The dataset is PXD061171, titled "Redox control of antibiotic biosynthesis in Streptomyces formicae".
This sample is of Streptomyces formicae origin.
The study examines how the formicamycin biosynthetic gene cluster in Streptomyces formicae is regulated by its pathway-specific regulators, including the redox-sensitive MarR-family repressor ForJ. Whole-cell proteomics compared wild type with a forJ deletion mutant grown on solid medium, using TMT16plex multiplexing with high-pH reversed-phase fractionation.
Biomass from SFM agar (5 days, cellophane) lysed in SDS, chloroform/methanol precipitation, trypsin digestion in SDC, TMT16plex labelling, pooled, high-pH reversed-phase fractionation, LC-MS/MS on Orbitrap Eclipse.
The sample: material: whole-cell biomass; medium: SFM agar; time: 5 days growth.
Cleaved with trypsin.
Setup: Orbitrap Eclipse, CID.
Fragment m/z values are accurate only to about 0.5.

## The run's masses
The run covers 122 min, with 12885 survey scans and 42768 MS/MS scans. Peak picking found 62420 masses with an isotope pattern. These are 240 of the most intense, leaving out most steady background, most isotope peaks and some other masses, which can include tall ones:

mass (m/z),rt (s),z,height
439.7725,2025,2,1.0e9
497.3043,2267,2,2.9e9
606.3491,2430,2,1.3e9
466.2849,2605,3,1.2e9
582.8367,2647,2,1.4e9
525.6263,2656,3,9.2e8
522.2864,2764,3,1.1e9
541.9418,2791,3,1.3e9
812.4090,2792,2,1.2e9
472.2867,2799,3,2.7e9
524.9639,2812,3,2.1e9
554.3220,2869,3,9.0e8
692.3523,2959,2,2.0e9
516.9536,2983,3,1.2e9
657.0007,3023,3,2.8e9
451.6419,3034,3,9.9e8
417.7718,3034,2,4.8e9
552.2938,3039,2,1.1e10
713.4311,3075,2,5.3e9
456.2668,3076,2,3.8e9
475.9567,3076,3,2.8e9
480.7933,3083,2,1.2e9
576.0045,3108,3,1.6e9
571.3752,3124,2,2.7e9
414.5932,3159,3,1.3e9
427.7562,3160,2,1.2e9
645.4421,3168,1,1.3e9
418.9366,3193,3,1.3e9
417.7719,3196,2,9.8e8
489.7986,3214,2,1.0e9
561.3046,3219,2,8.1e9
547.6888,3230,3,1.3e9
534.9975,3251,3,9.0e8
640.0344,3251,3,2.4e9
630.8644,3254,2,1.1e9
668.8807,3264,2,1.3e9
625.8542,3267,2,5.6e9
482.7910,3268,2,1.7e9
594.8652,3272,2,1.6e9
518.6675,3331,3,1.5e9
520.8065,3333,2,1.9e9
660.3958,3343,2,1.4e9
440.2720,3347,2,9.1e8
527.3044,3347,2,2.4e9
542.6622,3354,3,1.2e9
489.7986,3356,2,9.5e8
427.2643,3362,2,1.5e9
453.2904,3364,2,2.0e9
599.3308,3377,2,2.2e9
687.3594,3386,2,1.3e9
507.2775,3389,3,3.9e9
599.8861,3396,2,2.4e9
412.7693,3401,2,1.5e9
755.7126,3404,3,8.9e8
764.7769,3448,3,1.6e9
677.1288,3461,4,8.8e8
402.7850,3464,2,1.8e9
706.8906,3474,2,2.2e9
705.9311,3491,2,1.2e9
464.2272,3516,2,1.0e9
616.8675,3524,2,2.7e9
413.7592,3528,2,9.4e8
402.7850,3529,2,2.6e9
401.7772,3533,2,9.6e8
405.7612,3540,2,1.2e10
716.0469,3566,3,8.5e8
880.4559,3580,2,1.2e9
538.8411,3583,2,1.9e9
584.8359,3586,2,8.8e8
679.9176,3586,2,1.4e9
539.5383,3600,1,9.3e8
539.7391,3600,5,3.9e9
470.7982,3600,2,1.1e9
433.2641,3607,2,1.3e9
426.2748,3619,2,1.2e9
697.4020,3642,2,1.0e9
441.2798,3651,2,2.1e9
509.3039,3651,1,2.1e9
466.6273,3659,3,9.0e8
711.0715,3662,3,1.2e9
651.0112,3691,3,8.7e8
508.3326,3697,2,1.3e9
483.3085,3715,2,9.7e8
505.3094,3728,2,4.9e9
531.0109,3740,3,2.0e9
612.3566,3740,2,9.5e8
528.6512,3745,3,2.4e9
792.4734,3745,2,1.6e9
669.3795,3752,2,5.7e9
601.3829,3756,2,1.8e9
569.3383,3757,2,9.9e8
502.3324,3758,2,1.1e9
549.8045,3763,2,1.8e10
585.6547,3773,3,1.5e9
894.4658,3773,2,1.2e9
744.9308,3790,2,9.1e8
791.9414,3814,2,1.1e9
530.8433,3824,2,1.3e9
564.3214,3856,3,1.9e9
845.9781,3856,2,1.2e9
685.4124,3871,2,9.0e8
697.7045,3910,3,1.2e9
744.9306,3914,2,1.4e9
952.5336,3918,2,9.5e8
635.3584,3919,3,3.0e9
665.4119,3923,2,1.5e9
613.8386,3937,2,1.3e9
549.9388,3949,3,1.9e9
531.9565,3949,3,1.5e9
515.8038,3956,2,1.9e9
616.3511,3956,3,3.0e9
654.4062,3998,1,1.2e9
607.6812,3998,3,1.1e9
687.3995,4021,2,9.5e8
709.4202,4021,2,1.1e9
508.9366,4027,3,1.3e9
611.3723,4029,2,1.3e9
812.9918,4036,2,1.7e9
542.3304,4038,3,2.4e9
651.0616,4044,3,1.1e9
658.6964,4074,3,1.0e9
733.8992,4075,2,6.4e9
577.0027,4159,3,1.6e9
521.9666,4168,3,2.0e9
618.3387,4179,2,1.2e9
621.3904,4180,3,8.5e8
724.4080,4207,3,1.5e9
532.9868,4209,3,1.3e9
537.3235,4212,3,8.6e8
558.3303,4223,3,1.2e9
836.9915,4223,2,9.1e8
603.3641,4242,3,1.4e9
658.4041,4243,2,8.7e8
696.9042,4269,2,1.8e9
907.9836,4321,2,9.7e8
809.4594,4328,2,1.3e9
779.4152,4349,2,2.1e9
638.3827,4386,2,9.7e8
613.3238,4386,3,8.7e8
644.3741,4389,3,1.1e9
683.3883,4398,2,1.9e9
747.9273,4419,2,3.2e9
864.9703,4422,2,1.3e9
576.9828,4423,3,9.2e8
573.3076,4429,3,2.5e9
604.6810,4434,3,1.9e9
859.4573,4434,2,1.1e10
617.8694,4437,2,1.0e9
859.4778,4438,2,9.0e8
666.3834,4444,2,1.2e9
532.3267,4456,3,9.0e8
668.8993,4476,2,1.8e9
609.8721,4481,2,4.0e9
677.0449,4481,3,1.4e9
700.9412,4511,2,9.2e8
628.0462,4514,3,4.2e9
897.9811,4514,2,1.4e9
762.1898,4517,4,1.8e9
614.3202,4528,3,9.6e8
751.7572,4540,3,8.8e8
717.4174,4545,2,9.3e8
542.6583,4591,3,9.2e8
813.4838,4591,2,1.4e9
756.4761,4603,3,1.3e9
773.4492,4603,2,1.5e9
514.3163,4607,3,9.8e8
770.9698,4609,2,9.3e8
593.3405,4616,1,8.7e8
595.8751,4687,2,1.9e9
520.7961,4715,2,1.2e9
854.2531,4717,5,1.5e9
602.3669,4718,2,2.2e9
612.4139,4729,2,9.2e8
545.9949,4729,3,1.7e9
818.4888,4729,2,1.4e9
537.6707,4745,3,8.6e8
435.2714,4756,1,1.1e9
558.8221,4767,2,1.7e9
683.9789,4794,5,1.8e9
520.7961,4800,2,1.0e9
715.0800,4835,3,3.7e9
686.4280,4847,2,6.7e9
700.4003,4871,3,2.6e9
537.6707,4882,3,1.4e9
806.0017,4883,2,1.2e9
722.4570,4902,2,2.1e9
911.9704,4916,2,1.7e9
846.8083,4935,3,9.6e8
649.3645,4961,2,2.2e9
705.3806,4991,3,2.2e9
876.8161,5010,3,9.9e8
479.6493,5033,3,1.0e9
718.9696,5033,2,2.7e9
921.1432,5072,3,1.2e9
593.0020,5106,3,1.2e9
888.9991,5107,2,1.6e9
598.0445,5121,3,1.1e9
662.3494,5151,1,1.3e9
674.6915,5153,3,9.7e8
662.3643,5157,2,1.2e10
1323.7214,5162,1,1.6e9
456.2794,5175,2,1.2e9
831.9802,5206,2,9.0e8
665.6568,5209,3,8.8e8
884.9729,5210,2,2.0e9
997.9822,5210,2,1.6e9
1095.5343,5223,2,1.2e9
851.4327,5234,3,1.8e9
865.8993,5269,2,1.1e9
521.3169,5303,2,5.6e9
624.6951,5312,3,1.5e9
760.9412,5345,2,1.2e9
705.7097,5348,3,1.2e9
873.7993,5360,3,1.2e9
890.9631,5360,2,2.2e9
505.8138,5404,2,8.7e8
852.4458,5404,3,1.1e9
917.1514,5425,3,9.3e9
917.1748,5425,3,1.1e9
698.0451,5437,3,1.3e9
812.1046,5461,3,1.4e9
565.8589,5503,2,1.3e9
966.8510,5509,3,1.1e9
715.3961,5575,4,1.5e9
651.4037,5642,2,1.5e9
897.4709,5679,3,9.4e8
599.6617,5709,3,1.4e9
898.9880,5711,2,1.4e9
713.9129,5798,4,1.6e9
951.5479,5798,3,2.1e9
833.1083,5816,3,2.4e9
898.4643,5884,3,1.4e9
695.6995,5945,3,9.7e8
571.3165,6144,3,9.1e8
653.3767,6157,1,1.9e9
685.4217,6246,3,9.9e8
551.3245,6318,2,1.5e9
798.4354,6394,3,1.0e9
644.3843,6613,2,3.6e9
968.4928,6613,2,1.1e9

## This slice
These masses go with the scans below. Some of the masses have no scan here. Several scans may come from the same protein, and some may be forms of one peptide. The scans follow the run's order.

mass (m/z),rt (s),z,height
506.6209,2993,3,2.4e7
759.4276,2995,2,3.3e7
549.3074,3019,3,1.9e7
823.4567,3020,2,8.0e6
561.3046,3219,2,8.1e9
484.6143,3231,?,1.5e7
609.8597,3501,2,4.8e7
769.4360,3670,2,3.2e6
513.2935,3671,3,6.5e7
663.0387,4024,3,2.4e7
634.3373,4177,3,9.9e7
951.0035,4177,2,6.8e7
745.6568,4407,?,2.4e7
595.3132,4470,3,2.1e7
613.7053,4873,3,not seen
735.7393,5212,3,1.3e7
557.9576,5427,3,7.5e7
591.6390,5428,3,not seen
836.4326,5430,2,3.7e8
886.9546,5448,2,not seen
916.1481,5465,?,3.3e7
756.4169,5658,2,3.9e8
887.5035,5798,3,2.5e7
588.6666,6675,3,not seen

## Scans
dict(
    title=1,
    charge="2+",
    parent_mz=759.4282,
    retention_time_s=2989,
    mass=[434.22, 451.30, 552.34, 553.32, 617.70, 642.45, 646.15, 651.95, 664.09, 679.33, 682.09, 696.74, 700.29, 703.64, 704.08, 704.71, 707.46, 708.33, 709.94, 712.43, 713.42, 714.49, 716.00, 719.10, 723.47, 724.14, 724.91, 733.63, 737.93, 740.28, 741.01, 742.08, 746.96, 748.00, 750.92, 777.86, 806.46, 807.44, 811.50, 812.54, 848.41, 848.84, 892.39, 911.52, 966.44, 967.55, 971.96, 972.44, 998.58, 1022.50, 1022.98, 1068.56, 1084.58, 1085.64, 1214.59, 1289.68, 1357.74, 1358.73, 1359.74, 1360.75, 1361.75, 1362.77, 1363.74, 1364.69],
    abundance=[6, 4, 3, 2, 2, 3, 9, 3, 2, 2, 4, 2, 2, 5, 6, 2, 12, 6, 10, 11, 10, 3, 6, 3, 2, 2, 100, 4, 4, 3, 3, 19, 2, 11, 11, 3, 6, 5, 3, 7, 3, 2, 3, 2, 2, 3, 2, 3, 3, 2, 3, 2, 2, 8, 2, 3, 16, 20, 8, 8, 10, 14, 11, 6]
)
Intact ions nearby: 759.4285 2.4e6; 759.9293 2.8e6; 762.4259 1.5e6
Proposed sequence: [TMTpro]-ESSVVC[Carbamidomethyl]TK[TMTpro] (prob. 0.70)
From: Probable subtilase-type protease inhibitor (sti, A0A291Q0S2), if the peptide is right
Annotation:
* 451.30 = y1
* 552.34 = y2
* 712.43 = y3
* 811.50 = y4
* 1084.58 = y7
* 707.46 = b4
* 806.46 = b5
* 966.44 = b6
* 708.33 = b4 iso1

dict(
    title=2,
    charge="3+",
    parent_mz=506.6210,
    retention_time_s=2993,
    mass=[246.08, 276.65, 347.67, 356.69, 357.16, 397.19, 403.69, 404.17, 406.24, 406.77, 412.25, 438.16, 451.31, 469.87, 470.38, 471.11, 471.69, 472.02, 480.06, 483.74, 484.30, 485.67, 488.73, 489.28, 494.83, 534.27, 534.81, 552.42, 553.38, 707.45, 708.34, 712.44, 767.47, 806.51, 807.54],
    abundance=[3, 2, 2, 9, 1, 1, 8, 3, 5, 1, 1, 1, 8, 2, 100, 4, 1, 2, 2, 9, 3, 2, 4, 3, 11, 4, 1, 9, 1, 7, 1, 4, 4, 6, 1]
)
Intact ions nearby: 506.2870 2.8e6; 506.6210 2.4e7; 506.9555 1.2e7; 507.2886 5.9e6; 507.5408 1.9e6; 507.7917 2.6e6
Proposed sequence: [TMTpro]-ESSVVC[Carbamidomethyl]TK[TMTpro] (prob. 0.98)
From: Probable subtilase-type protease inhibitor (sti, A0A291Q0S2)
Annotation:
* 451.31 = y1
* 552.42 = y2
* 712.44 = y3
* 356.69 = y3++
* 707.45 = b4
* 806.51 = b5
* 403.69 = b5++
* 483.74 = b6++
* 553.38 = y2 iso1
* 708.34 = b4 iso1
* 807.54 = b5 iso1

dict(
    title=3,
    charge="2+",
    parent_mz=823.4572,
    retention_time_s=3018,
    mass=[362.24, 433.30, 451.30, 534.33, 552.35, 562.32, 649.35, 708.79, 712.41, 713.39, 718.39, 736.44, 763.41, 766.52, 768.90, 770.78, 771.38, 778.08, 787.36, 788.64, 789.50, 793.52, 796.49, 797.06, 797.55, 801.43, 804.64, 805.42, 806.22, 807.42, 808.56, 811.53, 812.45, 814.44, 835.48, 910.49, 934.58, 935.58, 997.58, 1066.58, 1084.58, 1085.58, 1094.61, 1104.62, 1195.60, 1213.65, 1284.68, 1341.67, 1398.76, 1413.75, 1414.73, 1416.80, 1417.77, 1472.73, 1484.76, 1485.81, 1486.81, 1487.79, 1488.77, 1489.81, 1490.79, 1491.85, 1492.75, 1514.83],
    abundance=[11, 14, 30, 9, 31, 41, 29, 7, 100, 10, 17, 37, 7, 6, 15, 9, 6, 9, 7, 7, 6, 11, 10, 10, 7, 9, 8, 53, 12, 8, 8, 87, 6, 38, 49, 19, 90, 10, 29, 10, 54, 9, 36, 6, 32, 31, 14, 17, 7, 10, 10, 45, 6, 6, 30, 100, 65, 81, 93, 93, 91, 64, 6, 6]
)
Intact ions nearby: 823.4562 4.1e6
Relative to scan 2, this peptide measures about 128.06 Da heavier. The peaks in common include that scan's y1, y2 and y3. Shifted by that mass: scan 2's b4 to 835.48 (b6 here), b5 to 934.58 (b7 here).
Proposed sequence: [TMTpro]-GAESSVVC[Carbamidomethyl]TK[TMTpro] (prob. 0.99)
From: Probable subtilase-type protease inhibitor (sti, A0A291Q0S2)
Annotation:
* 451.30 = y1
* 552.35 = y2
* 712.41 = y3
* 811.53 = y4
* 910.49 = y5
* 997.58 = y6
* 1084.58 = y7
* 1213.65 = y8
* 1284.68 = y9
* 362.24 = b1
* 433.30 = b2
* 562.32 = b3
* 649.35 = b4
* 736.44 = b5
* 835.48 = b6
* 934.58 = b7
* 1094.61 = b8
* 1195.60 = b9
* 793.52 = y4-H2O
* 718.39 = b5-H2O
* 534.33 = a3 or y2-H2O
* 1066.58 = y7-H2O or a8
* 814.44 = precursor-H2O++
* 713.39 = y3 iso1
* 812.45 = y4 iso1
* 935.58 = b7 iso1
* 1085.58 = y7 iso1

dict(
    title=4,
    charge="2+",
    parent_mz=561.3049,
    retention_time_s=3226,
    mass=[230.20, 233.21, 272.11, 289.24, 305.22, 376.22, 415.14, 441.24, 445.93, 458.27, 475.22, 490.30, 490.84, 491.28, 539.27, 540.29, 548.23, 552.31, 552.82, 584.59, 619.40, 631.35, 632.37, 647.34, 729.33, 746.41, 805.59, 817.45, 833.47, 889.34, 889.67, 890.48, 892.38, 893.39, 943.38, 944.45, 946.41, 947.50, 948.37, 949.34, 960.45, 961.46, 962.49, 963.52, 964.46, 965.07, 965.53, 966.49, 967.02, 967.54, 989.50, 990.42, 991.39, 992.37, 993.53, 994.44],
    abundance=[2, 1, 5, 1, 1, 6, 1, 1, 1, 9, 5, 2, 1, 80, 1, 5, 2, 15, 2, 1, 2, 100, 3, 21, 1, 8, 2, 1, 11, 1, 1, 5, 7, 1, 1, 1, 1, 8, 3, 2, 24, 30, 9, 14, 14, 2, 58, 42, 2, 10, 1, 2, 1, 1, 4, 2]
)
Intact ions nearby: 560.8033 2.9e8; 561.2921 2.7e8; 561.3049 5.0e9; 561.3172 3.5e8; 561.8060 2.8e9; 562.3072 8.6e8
Proposed sequence: [TMTpro]-ADGVWGGR (prob. 0.99)
From: Probable subtilase-type protease inhibitor (sti, A0A291Q0S2)
Annotation:
* 475.22 = y4
* 631.35 = y6
* 746.41 = y7
* 376.22 = b1
* 491.28 = b2
* 548.23 = b3
* 647.34 = b4
* 833.47 = b5
* 890.48 = b6
* 947.50 = b7
* 272.11 = y3-NH3
* 458.27 = y4-NH3
* 619.40 = a4
* 552.31 = precursor-H2O++
* 632.37 = y6 iso1
* 948.37 = b7 iso1

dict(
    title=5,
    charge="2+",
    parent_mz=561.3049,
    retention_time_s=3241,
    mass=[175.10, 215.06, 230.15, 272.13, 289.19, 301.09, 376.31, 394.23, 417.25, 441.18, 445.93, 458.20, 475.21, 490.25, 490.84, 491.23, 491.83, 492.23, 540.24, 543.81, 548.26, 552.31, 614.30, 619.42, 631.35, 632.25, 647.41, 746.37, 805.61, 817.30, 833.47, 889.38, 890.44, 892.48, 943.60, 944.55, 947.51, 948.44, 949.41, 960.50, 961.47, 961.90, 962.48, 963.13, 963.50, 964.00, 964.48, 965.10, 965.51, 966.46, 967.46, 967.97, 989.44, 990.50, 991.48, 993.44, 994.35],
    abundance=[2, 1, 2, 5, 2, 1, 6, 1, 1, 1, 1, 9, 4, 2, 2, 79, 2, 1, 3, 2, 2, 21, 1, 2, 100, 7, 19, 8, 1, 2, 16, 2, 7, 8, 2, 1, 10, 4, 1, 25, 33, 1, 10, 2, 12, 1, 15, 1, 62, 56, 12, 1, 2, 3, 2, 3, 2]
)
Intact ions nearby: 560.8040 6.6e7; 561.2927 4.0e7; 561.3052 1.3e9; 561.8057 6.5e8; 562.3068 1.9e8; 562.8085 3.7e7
The same precursor as scan 4 and at about the same time. The peaks in common include scan 4's b3, b4, b5, b6, b7, y4, y6 and y7.
Proposed sequence: [TMTpro]-ADGVWGGR (prob. 0.99)
From: Probable subtilase-type protease inhibitor (sti, A0A291Q0S2)
Annotation:
* 175.10 = y1
* 289.19 = y3
* 475.21 = y4
* 631.35 = y6
* 746.37 = y7
* 376.31 = b1
* 491.23 = b2
* 548.26 = b3
* 647.41 = b4
* 833.47 = b5
* 890.44 = b6
* 947.51 = b7
* 272.13 = y3-NH3
* 458.20 = y4-NH3
* 619.42 = a4
* 552.31 = precursor-H2O++
* 632.25 = y6 iso1
* 948.44 = b7 iso1

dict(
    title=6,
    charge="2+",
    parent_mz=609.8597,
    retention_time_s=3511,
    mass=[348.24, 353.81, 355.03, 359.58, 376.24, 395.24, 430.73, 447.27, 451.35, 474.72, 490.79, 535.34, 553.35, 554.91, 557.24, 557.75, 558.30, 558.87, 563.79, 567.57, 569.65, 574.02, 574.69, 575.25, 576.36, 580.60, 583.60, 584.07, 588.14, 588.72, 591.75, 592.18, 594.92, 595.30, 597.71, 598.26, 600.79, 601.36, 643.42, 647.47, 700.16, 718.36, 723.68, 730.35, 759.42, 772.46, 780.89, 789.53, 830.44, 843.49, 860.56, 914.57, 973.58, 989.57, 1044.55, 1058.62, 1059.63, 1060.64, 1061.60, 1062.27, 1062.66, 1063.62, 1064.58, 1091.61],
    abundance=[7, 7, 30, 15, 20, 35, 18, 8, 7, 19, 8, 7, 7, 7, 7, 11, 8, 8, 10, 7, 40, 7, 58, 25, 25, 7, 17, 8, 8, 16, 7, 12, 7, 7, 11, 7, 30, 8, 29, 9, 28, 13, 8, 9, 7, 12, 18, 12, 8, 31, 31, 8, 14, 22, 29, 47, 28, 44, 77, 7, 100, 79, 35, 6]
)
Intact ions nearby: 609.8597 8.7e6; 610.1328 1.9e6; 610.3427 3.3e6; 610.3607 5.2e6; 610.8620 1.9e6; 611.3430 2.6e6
Proposed sequence: [TMTpro]-AAEAAAALAR (prob. 0.99)
From: Enoyl-CoA hydratase (KY5_6121, A0A291QHE2)
Annotation:
* 643.42 = y7
* 772.46 = y8
* 843.49 = y9
* 376.24 = b1
* 447.27 = b2
* 576.36 = b3
* 647.47 = b4
* 718.36 = b5
* 789.53 = b6
* 860.56 = b7
* 973.58 = b8
* 1044.55 = b9
* 558.30 = b3-H2O
* 348.24 = a1
* 600.79 = precursor-H2O++

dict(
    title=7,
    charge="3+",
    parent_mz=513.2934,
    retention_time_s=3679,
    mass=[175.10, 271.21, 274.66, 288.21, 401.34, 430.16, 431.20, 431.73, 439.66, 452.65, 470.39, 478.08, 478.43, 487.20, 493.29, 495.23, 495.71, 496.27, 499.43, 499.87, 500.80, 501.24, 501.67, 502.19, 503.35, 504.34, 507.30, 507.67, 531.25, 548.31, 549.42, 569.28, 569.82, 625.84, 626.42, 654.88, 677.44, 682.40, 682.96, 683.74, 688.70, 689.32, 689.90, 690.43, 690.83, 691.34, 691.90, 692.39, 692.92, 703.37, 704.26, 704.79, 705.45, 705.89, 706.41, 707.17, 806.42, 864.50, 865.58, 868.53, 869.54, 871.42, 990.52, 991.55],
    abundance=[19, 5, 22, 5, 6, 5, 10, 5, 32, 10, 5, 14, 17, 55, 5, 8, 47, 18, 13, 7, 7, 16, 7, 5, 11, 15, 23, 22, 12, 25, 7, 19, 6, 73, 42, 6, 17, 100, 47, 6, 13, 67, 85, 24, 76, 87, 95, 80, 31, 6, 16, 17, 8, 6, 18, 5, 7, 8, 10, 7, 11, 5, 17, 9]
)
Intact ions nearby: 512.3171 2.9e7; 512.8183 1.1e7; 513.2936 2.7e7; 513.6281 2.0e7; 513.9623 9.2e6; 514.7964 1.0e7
Proposed sequence: [TMTpro]-SRPSEEFLLR (prob. 0.99)
From: Transcriptional regulator, Cro/CI family (KY5_6882c, A0A291QJA9)
Annotation:
* 175.10 = y1
* 288.21 = y2
* 401.34 = y3
* 677.44 = y5
* 806.42 = y6
* 431.20 = b5++
* 569.28 = b7++
* 625.84 = b8++
* 682.40 = b9++
* 271.21 = y2-NH3
* 274.66 = b2++ or y4++
* 495.71 = y8++ or b6++
* 531.25 = b2-NH3 or y4-NH3
* 548.31 = y4 or b2
* 990.52 = y8 or b6
* 507.30 = precursor-H2O+++

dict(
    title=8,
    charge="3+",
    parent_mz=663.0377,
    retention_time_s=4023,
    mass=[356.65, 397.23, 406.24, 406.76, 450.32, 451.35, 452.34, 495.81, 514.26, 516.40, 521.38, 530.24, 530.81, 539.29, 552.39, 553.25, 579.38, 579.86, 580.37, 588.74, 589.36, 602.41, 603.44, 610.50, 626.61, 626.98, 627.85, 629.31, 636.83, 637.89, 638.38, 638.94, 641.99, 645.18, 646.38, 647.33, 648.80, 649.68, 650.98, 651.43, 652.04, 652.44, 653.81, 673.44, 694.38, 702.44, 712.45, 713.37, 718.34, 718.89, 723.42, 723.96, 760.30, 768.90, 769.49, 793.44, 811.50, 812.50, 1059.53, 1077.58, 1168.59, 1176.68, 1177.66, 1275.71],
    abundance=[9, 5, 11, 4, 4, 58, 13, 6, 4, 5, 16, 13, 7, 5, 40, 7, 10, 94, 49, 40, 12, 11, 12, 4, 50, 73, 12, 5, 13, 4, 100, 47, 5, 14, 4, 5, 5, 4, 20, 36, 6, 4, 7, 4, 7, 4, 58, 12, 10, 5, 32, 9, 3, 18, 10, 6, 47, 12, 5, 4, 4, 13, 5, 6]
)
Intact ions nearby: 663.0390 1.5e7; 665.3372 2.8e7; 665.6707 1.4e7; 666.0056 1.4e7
Relative to scan 3, the neutral mass is about 341.19 Da heavier. Recurring here: scan 3's y1, y2, y3 and y4. Shifted by that mass: that scan's b5 to 1077.58 (b8 here), b6 to 1176.68 (b9 here), b7 to 1275.71 (b10 here).
Proposed sequence: [TMTpro]-ELVGAESSVVC[Carbamidomethyl]TK[TMTpro] (prob. 0.99)
From: Probable subtilase-type protease inhibitor (sti, A0A291Q0S2)
Annotation:
* 451.35 = y1
* 552.39 = y2
* 712.45 = y3
* 356.65 = y3++
* 811.50 = y4
* 495.81 = b7++
* 1077.58 = b8
* 539.29 = b8++
* 1176.68 = b9
* 588.74 = b9++
* 1275.71 = b10
* 638.38 = b10++
* 718.34 = b11++
* 694.38 = y3-H2O
* 793.44 = y4-H2O
* 530.24 = b8-H2O++
* 579.86 = b9-H2O++
* 406.24 = a1 or y4++
* 553.25 = y2 iso1
* 713.37 = y3 iso1
* 812.50 = y4 iso1
* 1177.66 = b9 iso1

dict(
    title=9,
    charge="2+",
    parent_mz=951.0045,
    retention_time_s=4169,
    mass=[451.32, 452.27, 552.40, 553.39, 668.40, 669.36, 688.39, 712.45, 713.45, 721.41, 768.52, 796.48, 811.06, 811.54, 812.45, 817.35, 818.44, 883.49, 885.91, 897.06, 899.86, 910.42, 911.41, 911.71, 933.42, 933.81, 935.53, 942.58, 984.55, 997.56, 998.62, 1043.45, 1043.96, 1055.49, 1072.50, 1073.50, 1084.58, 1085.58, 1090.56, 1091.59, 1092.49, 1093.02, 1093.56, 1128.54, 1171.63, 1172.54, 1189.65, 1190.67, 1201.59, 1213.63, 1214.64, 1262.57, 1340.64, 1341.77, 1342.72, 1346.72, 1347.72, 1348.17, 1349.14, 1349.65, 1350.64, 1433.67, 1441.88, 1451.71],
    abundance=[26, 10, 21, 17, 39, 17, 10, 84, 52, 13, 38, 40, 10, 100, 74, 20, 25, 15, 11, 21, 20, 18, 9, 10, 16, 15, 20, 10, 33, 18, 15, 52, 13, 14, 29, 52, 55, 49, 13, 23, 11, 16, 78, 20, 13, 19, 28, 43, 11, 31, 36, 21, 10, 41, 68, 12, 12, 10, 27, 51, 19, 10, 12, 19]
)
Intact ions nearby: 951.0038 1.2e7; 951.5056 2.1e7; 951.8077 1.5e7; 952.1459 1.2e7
Against scan 8, this peptide measures about 86.10 Da lighter. The peaks in common include that scan's y1, y2, y3 and y4. Shifted by that mass: scan 8's b9 to 1090.56 (b11 here), b10 to 1189.65 (b12 here).
Proposed sequence: FAELVGAESSVVC[Carbamidomethyl]TK[TMTpro] (prob. 0.99)
From: Probable subtilase-type protease inhibitor (sti, A0A291Q0S2)
Annotation:
* 451.32 = y1
* 552.40 = y2
* 712.45 = y3
* 811.54 = y4
* 910.42 = y5
* 997.56 = y6
* 1084.58 = y7
* 1213.63 = y8
* 1341.77 = y10
* 688.39 = b7
* 817.35 = b8
* 1090.56 = b11
* 1189.65 = b12
* 1349.65 = b13
* 1072.50 = b11-H2O
* 1171.63 = b12-H2O
* 452.27 = y1 iso1
* 911.41 = y5 iso1
* 1350.64 = b13 iso1

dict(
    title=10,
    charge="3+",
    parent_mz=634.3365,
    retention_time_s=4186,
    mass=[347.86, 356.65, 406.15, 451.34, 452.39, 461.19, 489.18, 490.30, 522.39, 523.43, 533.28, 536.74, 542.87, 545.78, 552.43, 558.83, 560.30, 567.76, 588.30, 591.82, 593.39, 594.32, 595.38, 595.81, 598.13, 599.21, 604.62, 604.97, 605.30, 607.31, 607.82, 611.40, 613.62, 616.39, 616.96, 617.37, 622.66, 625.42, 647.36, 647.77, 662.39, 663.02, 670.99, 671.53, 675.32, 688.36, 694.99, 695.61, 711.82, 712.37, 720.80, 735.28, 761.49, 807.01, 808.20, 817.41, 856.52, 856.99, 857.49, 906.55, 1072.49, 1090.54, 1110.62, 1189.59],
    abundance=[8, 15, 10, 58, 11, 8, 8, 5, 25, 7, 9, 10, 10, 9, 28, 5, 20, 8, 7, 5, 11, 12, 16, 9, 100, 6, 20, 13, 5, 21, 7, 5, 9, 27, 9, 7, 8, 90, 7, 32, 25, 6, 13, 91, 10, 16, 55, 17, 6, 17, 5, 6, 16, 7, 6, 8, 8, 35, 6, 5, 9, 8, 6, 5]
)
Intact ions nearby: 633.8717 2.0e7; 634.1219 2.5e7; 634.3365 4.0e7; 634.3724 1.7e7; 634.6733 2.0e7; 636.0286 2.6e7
The same neutral mass as scan 9, at another charge and at about the same time. The peaks in common include that scan's b7, b8, b11, b12, y1, y2 and y3.
Proposed sequence: FAELVGAESSVVC[Carbamidomethyl]TK[TMTpro] (prob. 0.99)
From: Probable subtilase-type protease inhibitor (sti, A0A291Q0S2)
Annotation:
* 451.34 = y1
* 552.43 = y2
* 712.37 = y3
* 356.65 = y3++
* 542.87 = y7++
* 607.31 = y8++
* 671.53 = y10++
* 720.80 = y11++
* 461.19 = b4
* 560.30 = b5
* 617.37 = b6
* 688.36 = b7
* 817.41 = b8
* 1090.54 = b11
* 545.78 = b11++
* 1189.59 = b12
* 595.38 = b12++
* 675.32 = b13++
* 662.39 = y10-H2O++
* 1072.49 = b11-H2O
* 536.74 = b11-H2O++
* 452.39 = y1 iso1

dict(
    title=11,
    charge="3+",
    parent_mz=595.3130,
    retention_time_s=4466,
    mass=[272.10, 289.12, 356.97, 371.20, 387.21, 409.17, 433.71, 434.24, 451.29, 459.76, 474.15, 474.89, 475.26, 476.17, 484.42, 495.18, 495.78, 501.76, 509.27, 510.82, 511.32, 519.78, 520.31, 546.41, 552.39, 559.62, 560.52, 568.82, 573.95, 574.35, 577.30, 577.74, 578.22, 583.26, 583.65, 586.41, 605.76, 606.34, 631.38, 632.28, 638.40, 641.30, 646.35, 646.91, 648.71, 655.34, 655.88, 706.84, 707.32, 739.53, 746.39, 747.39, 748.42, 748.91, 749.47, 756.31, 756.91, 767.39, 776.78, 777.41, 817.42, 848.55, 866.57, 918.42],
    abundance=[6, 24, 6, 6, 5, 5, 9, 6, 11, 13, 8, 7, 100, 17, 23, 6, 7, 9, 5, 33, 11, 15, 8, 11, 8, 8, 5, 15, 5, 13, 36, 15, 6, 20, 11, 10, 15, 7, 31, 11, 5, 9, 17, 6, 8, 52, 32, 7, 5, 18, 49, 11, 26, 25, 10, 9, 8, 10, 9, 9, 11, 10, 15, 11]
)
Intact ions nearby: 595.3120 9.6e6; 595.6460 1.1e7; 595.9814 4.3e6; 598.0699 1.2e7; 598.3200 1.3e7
Compared with scan 4, the neutral mass is about 662.32 Da heavier. Shared peaks include that scan's y4, y6 and y7.
Proposed sequence: EWRPVVVTADGVWGGR (prob. 0.99)
From: Probable subtilase-type protease inhibitor (sti, A0A291Q0S2)
Annotation:
* 289.12 = y3
* 475.26 = y4
* 574.35 = y5
* 631.38 = y6
* 746.39 = y7
* 817.42 = y8
* 409.17 = y8++
* 918.42 = y9
* 459.76 = y9++
* 509.27 = y10++
* 767.39 = b6
* 866.57 = b7
* 433.71 = b7++
* 484.42 = b8++
* 519.78 = b9++
* 577.30 = b10++
* 605.76 = b11++
* 655.34 = b12++
* 748.42 = b13++
* 848.55 = b7-H2O
* 510.82 = b9-H2O++
* 646.35 = b12-H2O++
* 739.53 = b13-H2O++ or a6
* 476.17 = y4 iso1
* 632.28 = y6 iso1
* 747.39 = y7 iso1

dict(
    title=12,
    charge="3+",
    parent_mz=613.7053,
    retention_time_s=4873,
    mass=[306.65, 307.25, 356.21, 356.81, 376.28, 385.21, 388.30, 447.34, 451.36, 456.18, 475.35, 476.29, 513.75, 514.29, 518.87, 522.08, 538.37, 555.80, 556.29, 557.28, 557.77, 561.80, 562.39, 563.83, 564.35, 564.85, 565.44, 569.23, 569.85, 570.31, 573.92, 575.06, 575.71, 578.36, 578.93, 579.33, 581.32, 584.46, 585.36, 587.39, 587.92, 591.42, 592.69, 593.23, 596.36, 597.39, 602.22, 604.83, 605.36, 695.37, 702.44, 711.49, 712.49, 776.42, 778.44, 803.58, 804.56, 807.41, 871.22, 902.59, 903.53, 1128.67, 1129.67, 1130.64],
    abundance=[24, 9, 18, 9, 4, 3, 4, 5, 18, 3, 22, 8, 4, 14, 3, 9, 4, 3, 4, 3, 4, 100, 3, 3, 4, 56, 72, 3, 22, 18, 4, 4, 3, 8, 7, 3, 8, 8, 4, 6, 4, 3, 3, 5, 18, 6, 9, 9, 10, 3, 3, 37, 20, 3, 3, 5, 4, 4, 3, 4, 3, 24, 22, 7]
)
Proposed sequence: [TMTpro]-AVHVPEVTSITLLR (prob. 0.99)
From: TPR repeat protein (KY5_6180, A0A291QI13)
Annotation:
* 702.44 = y6
* 803.58 = y7
* 902.59 = y8
* 1128.67 = y10
* 564.85 = y10++
* 376.28 = b1
* 475.35 = b2
* 306.65 = b3++
* 711.49 = b4
* 356.21 = b4++
* 518.87 = b7++
* 605.36 = y11-H2O++
* 447.34 = a2
* 584.46 = a3
* 476.29 = b2 iso1
* 712.49 = b4 iso1
* 903.53 = y8 iso1

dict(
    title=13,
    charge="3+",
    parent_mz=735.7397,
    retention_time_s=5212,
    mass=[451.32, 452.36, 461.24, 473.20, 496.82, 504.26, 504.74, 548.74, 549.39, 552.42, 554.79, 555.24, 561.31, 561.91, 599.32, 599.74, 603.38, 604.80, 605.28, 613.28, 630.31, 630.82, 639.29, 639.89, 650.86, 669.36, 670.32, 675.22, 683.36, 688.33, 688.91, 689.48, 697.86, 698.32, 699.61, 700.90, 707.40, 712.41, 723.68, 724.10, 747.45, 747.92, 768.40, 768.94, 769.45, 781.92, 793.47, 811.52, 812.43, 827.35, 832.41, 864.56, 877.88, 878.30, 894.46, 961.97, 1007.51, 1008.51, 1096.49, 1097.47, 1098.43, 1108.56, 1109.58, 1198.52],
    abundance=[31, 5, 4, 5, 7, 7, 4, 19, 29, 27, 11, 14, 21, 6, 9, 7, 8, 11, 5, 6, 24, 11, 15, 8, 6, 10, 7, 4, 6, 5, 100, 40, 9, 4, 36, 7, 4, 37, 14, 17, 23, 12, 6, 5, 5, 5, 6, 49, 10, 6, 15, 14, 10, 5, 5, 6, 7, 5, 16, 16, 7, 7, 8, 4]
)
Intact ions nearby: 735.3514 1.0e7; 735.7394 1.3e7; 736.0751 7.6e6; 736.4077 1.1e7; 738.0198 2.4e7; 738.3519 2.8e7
Compared with scan 9, the neutral mass is about 304.20 Da heavier. Shared peaks include scan 9's y1, y2, y3 and y4.
Proposed sequence: [TMTpro]-FAELVGAESSVVC[Carbamidomethyl]TK[TMTpro] (prob. 0.90)
From: Probable subtilase-type protease inhibitor (sti, A0A291Q0S2)
Annotation:
* 451.32 = y1
* 552.42 = y2
* 712.41 = y3
* 811.52 = y4
* 864.56 = b5
* 496.82 = b7++
* 561.31 = b8++
* 604.80 = b9++
* 697.86 = b11++
* 793.47 = y4-H2O
* 639.29 = b10-H2O++
* 688.91 = b11-H2O++
* 747.45 = b12++ or b4-H2O
* 877.88 = b14++ or y14++
* 812.43 = y4 iso1

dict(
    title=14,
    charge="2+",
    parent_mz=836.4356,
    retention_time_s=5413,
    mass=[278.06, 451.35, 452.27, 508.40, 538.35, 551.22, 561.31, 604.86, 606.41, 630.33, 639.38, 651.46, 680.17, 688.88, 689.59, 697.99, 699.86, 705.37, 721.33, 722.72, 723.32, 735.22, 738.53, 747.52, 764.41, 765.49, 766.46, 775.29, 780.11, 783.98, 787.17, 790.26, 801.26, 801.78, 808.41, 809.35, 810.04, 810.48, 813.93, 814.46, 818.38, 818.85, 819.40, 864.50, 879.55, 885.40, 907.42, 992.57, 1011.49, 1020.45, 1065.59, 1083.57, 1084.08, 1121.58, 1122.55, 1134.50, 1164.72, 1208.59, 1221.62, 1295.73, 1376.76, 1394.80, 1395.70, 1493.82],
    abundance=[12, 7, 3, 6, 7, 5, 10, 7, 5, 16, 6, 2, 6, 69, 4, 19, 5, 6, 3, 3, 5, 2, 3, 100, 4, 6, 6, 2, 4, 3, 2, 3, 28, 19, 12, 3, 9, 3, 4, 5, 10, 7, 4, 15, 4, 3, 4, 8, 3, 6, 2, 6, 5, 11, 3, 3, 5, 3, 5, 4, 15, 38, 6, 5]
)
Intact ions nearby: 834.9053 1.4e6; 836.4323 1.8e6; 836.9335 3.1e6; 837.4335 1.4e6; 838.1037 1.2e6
Proposed sequence: [TMTpro]-FAELVGAESSVVC[Carbamidomethyl] (prob. 0.99)
From: Probable subtilase-type protease inhibitor (sti, A0A291Q0S2)
Annotation:
* 278.06 = y2
* 551.22 = y5
* 808.41 = y8
* 907.42 = y9
* 1020.45 = y10
* 452.27 = b1
* 765.49 = b4
* 864.50 = b5
* 992.57 = b7
* 1121.58 = b8
* 1208.59 = b9
* 1295.73 = b10
* 1394.80 = b11
* 1493.82 = b12
* 790.26 = y8-H2O
* 747.52 = b4-H2O
* 1376.76 = b11-H2O
* 809.35 = y8 iso1
* 1122.55 = b8 iso1
* 1395.70 = b11 iso1

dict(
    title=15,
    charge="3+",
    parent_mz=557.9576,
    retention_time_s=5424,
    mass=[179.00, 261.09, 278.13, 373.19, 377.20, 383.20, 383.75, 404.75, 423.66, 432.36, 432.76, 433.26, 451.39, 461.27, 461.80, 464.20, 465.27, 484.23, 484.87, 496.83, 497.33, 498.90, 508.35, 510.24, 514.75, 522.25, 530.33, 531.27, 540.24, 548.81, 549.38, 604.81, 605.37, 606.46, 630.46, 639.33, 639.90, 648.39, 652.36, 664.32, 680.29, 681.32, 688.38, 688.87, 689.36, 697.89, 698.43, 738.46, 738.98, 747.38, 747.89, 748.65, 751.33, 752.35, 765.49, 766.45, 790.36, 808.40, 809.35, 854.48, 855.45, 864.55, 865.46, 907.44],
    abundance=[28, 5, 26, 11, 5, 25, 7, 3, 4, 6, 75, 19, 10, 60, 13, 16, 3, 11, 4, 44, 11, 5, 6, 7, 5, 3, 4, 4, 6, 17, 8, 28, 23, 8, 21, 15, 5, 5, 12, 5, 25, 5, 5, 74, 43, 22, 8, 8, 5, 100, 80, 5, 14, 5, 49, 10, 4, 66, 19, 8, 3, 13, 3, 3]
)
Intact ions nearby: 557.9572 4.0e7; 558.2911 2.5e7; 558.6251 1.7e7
Same neutral mass as scan 14, at another charge and at about the same time. Recurring here: that scan's b4, b5, y2, y8 and y9.
Proposed sequence: [TMTpro]-FAELVGAESSVVC[Carbamidomethyl] (prob. 0.99)
From: Probable subtilase-type protease inhibitor (sti, A0A291Q0S2)
Annotation:
* 179.00 = y1
* 278.13 = y2
* 377.20 = y3
* 464.20 = y4
* 680.29 = y6
* 751.33 = y7
* 808.40 = y8
* 907.44 = y9
* 652.36 = b3
* 765.49 = b4
* 383.20 = b4++
* 864.55 = b5
* 461.27 = b6++
* 496.83 = b7++
* 604.81 = b9++
* 648.39 = b10++
* 697.89 = b11++
* 747.38 = b12++
* 790.36 = y8-H2O
* 639.33 = b10-H2O++
* 688.87 = b11-H2O++
* 738.46 = b12-H2O++
* 465.27 = y4 iso1
* 681.32 = y6 iso1
* 752.35 = y7 iso1
* 766.45 = b4 iso1
* 809.35 = y8 iso1
* 865.46 = b5 iso1

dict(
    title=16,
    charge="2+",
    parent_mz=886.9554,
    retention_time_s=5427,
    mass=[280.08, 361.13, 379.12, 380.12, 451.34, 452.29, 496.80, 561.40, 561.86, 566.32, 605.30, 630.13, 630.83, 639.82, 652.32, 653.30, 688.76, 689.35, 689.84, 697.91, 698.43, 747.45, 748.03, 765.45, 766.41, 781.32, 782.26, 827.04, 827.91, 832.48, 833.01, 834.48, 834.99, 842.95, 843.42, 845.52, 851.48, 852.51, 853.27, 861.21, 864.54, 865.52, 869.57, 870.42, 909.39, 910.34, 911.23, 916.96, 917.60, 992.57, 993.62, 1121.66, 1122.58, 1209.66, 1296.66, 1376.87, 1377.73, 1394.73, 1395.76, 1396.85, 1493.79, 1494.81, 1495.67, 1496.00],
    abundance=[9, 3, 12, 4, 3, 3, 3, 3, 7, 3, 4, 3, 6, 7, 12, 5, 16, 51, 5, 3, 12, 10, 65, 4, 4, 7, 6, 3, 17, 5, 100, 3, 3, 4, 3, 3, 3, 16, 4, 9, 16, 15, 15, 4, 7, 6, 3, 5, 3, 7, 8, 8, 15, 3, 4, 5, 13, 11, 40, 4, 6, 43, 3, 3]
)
Against scan 14, this peptide measures about 101.04 Da heavier. Shared peaks include that scan's b1, b4, b5, b7, b8, b11 and b12. Moved by the same mass: scan 14's y2 to 379.12 (y3 here), y8 to 909.39 (y9 here).
Proposed sequence: [TMTpro]-FAELVGAESSVVC[Carbamidomethyl]T (prob. 0.99)
From: Probable subtilase-type protease inhibitor (sti, A0A291Q0S2)
Annotation:
* 280.08 = y2
* 379.12 = y3
* 781.32 = y7
* 852.51 = y8
* 909.39 = y9
* 452.29 = b1
* 765.45 = b4
* 864.54 = b5
* 992.57 = b7
* 1121.66 = b8
* 1394.73 = b11
* 1493.79 = b12
* 361.13 = y3-H2O
* 834.48 = y8-H2O
* 747.45 = b4-H2O
* 1376.87 = b11-H2O
* 1377.73 = b11-NH3
* 652.32 = y6 or b3
* 380.12 = y3 iso1

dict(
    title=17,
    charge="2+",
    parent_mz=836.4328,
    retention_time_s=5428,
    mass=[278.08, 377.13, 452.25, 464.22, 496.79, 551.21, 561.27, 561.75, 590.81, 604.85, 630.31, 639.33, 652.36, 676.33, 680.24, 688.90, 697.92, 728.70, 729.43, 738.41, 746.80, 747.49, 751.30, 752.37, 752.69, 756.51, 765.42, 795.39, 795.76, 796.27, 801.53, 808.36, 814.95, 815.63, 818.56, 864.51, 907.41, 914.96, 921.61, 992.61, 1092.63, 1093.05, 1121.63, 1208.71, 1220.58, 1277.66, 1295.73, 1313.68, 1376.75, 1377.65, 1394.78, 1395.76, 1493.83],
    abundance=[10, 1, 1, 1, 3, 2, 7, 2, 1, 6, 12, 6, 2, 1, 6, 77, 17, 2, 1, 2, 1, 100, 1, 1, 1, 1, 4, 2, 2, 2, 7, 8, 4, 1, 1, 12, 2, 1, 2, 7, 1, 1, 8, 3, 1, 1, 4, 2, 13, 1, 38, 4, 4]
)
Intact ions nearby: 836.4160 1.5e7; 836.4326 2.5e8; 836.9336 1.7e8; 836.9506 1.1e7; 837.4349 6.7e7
The same neutral mass as scan 15, in a different charge state and at about the same time. Recurring here: that scan's b4, b5, y2, y4, y6 and y8.
Proposed sequence: [TMTpro]-FAELVGAESSVVC[Carbamidomethyl] (prob. 0.99)
From: Probable subtilase-type protease inhibitor (sti, A0A291Q0S2)
Annotation:
* 278.08 = y2
* 464.22 = y4
* 551.21 = y5
* 680.24 = y6
* 808.36 = y8
* 765.42 = b4
* 864.51 = b5
* 992.61 = b7
* 1121.63 = b8
* 1208.71 = b9
* 1295.73 = b10
* 1394.78 = b11
* 1493.83 = b12
* 747.49 = b4-H2O
* 1376.75 = b11-H2O
* 1377.65 = b11-H2O iso1
* 1395.76 = b11 iso1

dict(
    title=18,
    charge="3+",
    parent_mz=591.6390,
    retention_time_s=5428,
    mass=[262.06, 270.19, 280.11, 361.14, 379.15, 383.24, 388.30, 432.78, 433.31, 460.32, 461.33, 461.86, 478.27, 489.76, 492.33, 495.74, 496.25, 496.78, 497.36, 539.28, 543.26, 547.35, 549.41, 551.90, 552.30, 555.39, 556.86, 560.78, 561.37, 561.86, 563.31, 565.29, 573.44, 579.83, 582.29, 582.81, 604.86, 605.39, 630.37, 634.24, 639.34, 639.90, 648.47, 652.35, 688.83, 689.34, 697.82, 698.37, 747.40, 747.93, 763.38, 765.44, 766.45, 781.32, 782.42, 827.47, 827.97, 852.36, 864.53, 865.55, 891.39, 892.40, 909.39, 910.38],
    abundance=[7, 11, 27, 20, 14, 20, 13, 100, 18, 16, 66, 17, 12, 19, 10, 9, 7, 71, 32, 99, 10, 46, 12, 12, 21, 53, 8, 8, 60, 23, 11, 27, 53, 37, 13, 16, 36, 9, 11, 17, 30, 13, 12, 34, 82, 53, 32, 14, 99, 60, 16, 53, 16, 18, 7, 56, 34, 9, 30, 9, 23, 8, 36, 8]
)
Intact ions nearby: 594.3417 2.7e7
The same neutral mass as scan 16, at another charge and at about the same time. Shared peaks include that scan's b4, b5, y2, y3, y7, y8 and y9.
Proposed sequence: [TMTpro]-FAELVGAESSVVC[Carbamidomethyl]T (prob. 0.99)
From: Probable subtilase-type protease inhibitor (sti, A0A291Q0S2)
Annotation:
* 280.11 = y2
* 379.15 = y3
* 478.27 = y4
* 565.29 = y5
* 781.32 = y7
* 852.36 = y8
* 909.39 = y9
* 765.44 = b4
* 864.53 = b5
* 496.78 = b7++
* 561.37 = b8++
* 604.86 = b9++
* 648.47 = b10++
* 697.82 = b11++
* 827.47 = b13++
* 262.06 = y2-H2O
* 361.14 = y3-H2O
* 639.34 = b10-H2O++
* 652.35 = y6 or b3
* 747.40 = b12++ or b4-H2O
* 766.45 = b4 iso1
* 782.42 = y7 iso1
* 865.55 = b5 iso1
* 910.38 = y9 iso1

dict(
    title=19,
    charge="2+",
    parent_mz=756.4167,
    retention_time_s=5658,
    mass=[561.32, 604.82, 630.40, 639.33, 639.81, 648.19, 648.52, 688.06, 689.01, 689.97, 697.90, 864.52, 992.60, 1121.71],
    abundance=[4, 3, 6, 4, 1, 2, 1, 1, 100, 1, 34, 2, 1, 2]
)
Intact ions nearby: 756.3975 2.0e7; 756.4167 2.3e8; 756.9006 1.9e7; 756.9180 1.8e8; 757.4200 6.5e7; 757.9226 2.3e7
Compared with scan 17, the neutral mass is about 160.03 Da lighter. Recurring here: that scan's b5, b7 and b8.
Proposed sequence: [TMTpro]-FAELVGAESSVV (prob. 0.90)
From: Probable subtilase-type protease inhibitor (sti, A0A291Q0S2)
Annotation:
* 864.52 = b5
* 992.60 = b7
* 1121.71 = b8
* 630.40 = y7-H2O

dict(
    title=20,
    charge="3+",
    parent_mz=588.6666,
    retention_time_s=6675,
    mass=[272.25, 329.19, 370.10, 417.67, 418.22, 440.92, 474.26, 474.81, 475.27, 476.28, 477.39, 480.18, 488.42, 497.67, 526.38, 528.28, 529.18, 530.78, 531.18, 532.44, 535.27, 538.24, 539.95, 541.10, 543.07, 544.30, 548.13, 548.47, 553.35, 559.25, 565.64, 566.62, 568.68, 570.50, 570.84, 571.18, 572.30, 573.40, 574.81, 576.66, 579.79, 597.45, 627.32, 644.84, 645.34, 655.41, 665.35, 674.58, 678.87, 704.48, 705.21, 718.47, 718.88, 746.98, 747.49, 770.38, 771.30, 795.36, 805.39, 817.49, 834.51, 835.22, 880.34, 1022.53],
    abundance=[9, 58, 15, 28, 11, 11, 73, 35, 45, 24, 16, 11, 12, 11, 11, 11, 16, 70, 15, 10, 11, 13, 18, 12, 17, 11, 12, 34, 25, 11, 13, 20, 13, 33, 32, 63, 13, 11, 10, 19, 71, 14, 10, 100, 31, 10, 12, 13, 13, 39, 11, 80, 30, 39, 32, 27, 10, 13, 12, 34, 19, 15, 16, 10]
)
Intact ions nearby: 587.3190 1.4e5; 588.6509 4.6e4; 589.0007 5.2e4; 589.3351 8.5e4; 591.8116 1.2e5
Proposed sequence: [TMTpro]-SELAEILDLFGPR (prob. 0.90)
From: TPR repeat protein (KY5_6180, A0A291QI13)
Annotation:
* 272.25 = y2
* 329.19 = y3
* 476.28 = y4
* 704.48 = y6
* 817.49 = y7
* 834.51 = b5
* 474.26 = b6++
* 644.84 = b9++
* 718.47 = b10++
* 746.98 = b11++
* 530.78 = b7++ or y9++

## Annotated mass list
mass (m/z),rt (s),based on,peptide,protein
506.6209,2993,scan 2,[TMTpro]-ESSVVC[Carbamidomethyl]TK[TMTpro],sti
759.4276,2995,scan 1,[TMTpro]-ESSVVC[Carbamidomethyl]TK[TMTpro] (uncertain),"sti, if the peptide is right"
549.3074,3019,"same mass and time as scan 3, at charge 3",[TMTpro]-GAESSVVC[Carbamidomethyl]TK[TMTpro],sti
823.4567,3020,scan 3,[TMTpro]-GAESSVVC[Carbamidomethyl]TK[TMTpro],sti
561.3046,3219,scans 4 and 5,[TMTpro]-ADGVWGGR,sti
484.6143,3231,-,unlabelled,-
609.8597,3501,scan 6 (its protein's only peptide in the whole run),[TMTpro]-AAEAAAALAR,Enoyl-CoA hydratase (A0A291QHE2) (rests on one peptide)
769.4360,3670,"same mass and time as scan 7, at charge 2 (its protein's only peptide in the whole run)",[TMTpro]-SRPSEEFLLR,"Transcriptional regulator, Cro/CI family (A0A291QJA9) (rests on one peptide)"
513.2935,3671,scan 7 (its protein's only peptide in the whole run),[TMTpro]-SRPSEEFLLR,"Transcriptional regulator, Cro/CI family (A0A291QJA9) (rests on one peptide)"
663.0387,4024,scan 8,[TMTpro]-ELVGAESSVVC[Carbamidomethyl]TK[TMTpro],sti
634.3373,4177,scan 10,FAELVGAESSVVC[Carbamidomethyl]TK[TMTpro],sti
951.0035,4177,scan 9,FAELVGAESSVVC[Carbamidomethyl]TK[TMTpro],sti
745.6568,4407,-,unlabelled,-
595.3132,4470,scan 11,EWRPVVVTADGVWGGR,sti
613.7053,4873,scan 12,[TMTpro]-AVHVPEVTSITLLR,TPR repeat protein (A0A291QI13)
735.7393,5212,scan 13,[TMTpro]-FAELVGAESSVVC[Carbamidomethyl]TK[TMTpro],sti
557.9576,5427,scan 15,[TMTpro]-FAELVGAESSVVC[Carbamidomethyl],sti
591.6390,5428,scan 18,[TMTpro]-FAELVGAESSVVC[Carbamidomethyl]T,sti
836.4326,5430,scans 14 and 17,[TMTpro]-FAELVGAESSVVC[Carbamidomethyl],sti
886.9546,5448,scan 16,[TMTpro]-FAELVGAESSVVC[Carbamidomethyl]T,sti
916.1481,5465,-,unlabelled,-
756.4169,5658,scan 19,[TMTpro]-FAELVGAESSVV,sti
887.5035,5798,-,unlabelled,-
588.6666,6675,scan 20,[TMTpro]-SELAEILDLFGPR,TPR repeat protein (A0A291QI13)

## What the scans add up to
- Scans 2, 3, 4, 5, 8, 9, 10, 11, 13, 14, 15, 16, 17, 18 and 19: 9 peptides of Probable subtilase-type protease inhibitor (sti, A0A291Q0S2). These scans cover residues 90-120 of its 146 residues. Scan 1 may belong here too.
- Scans 12 and 20: 2 peptides of TPR repeat protein (KY5_6180, A0A291QI13). These scans cover residues 757-770 and 900-912 of its 1103 residues.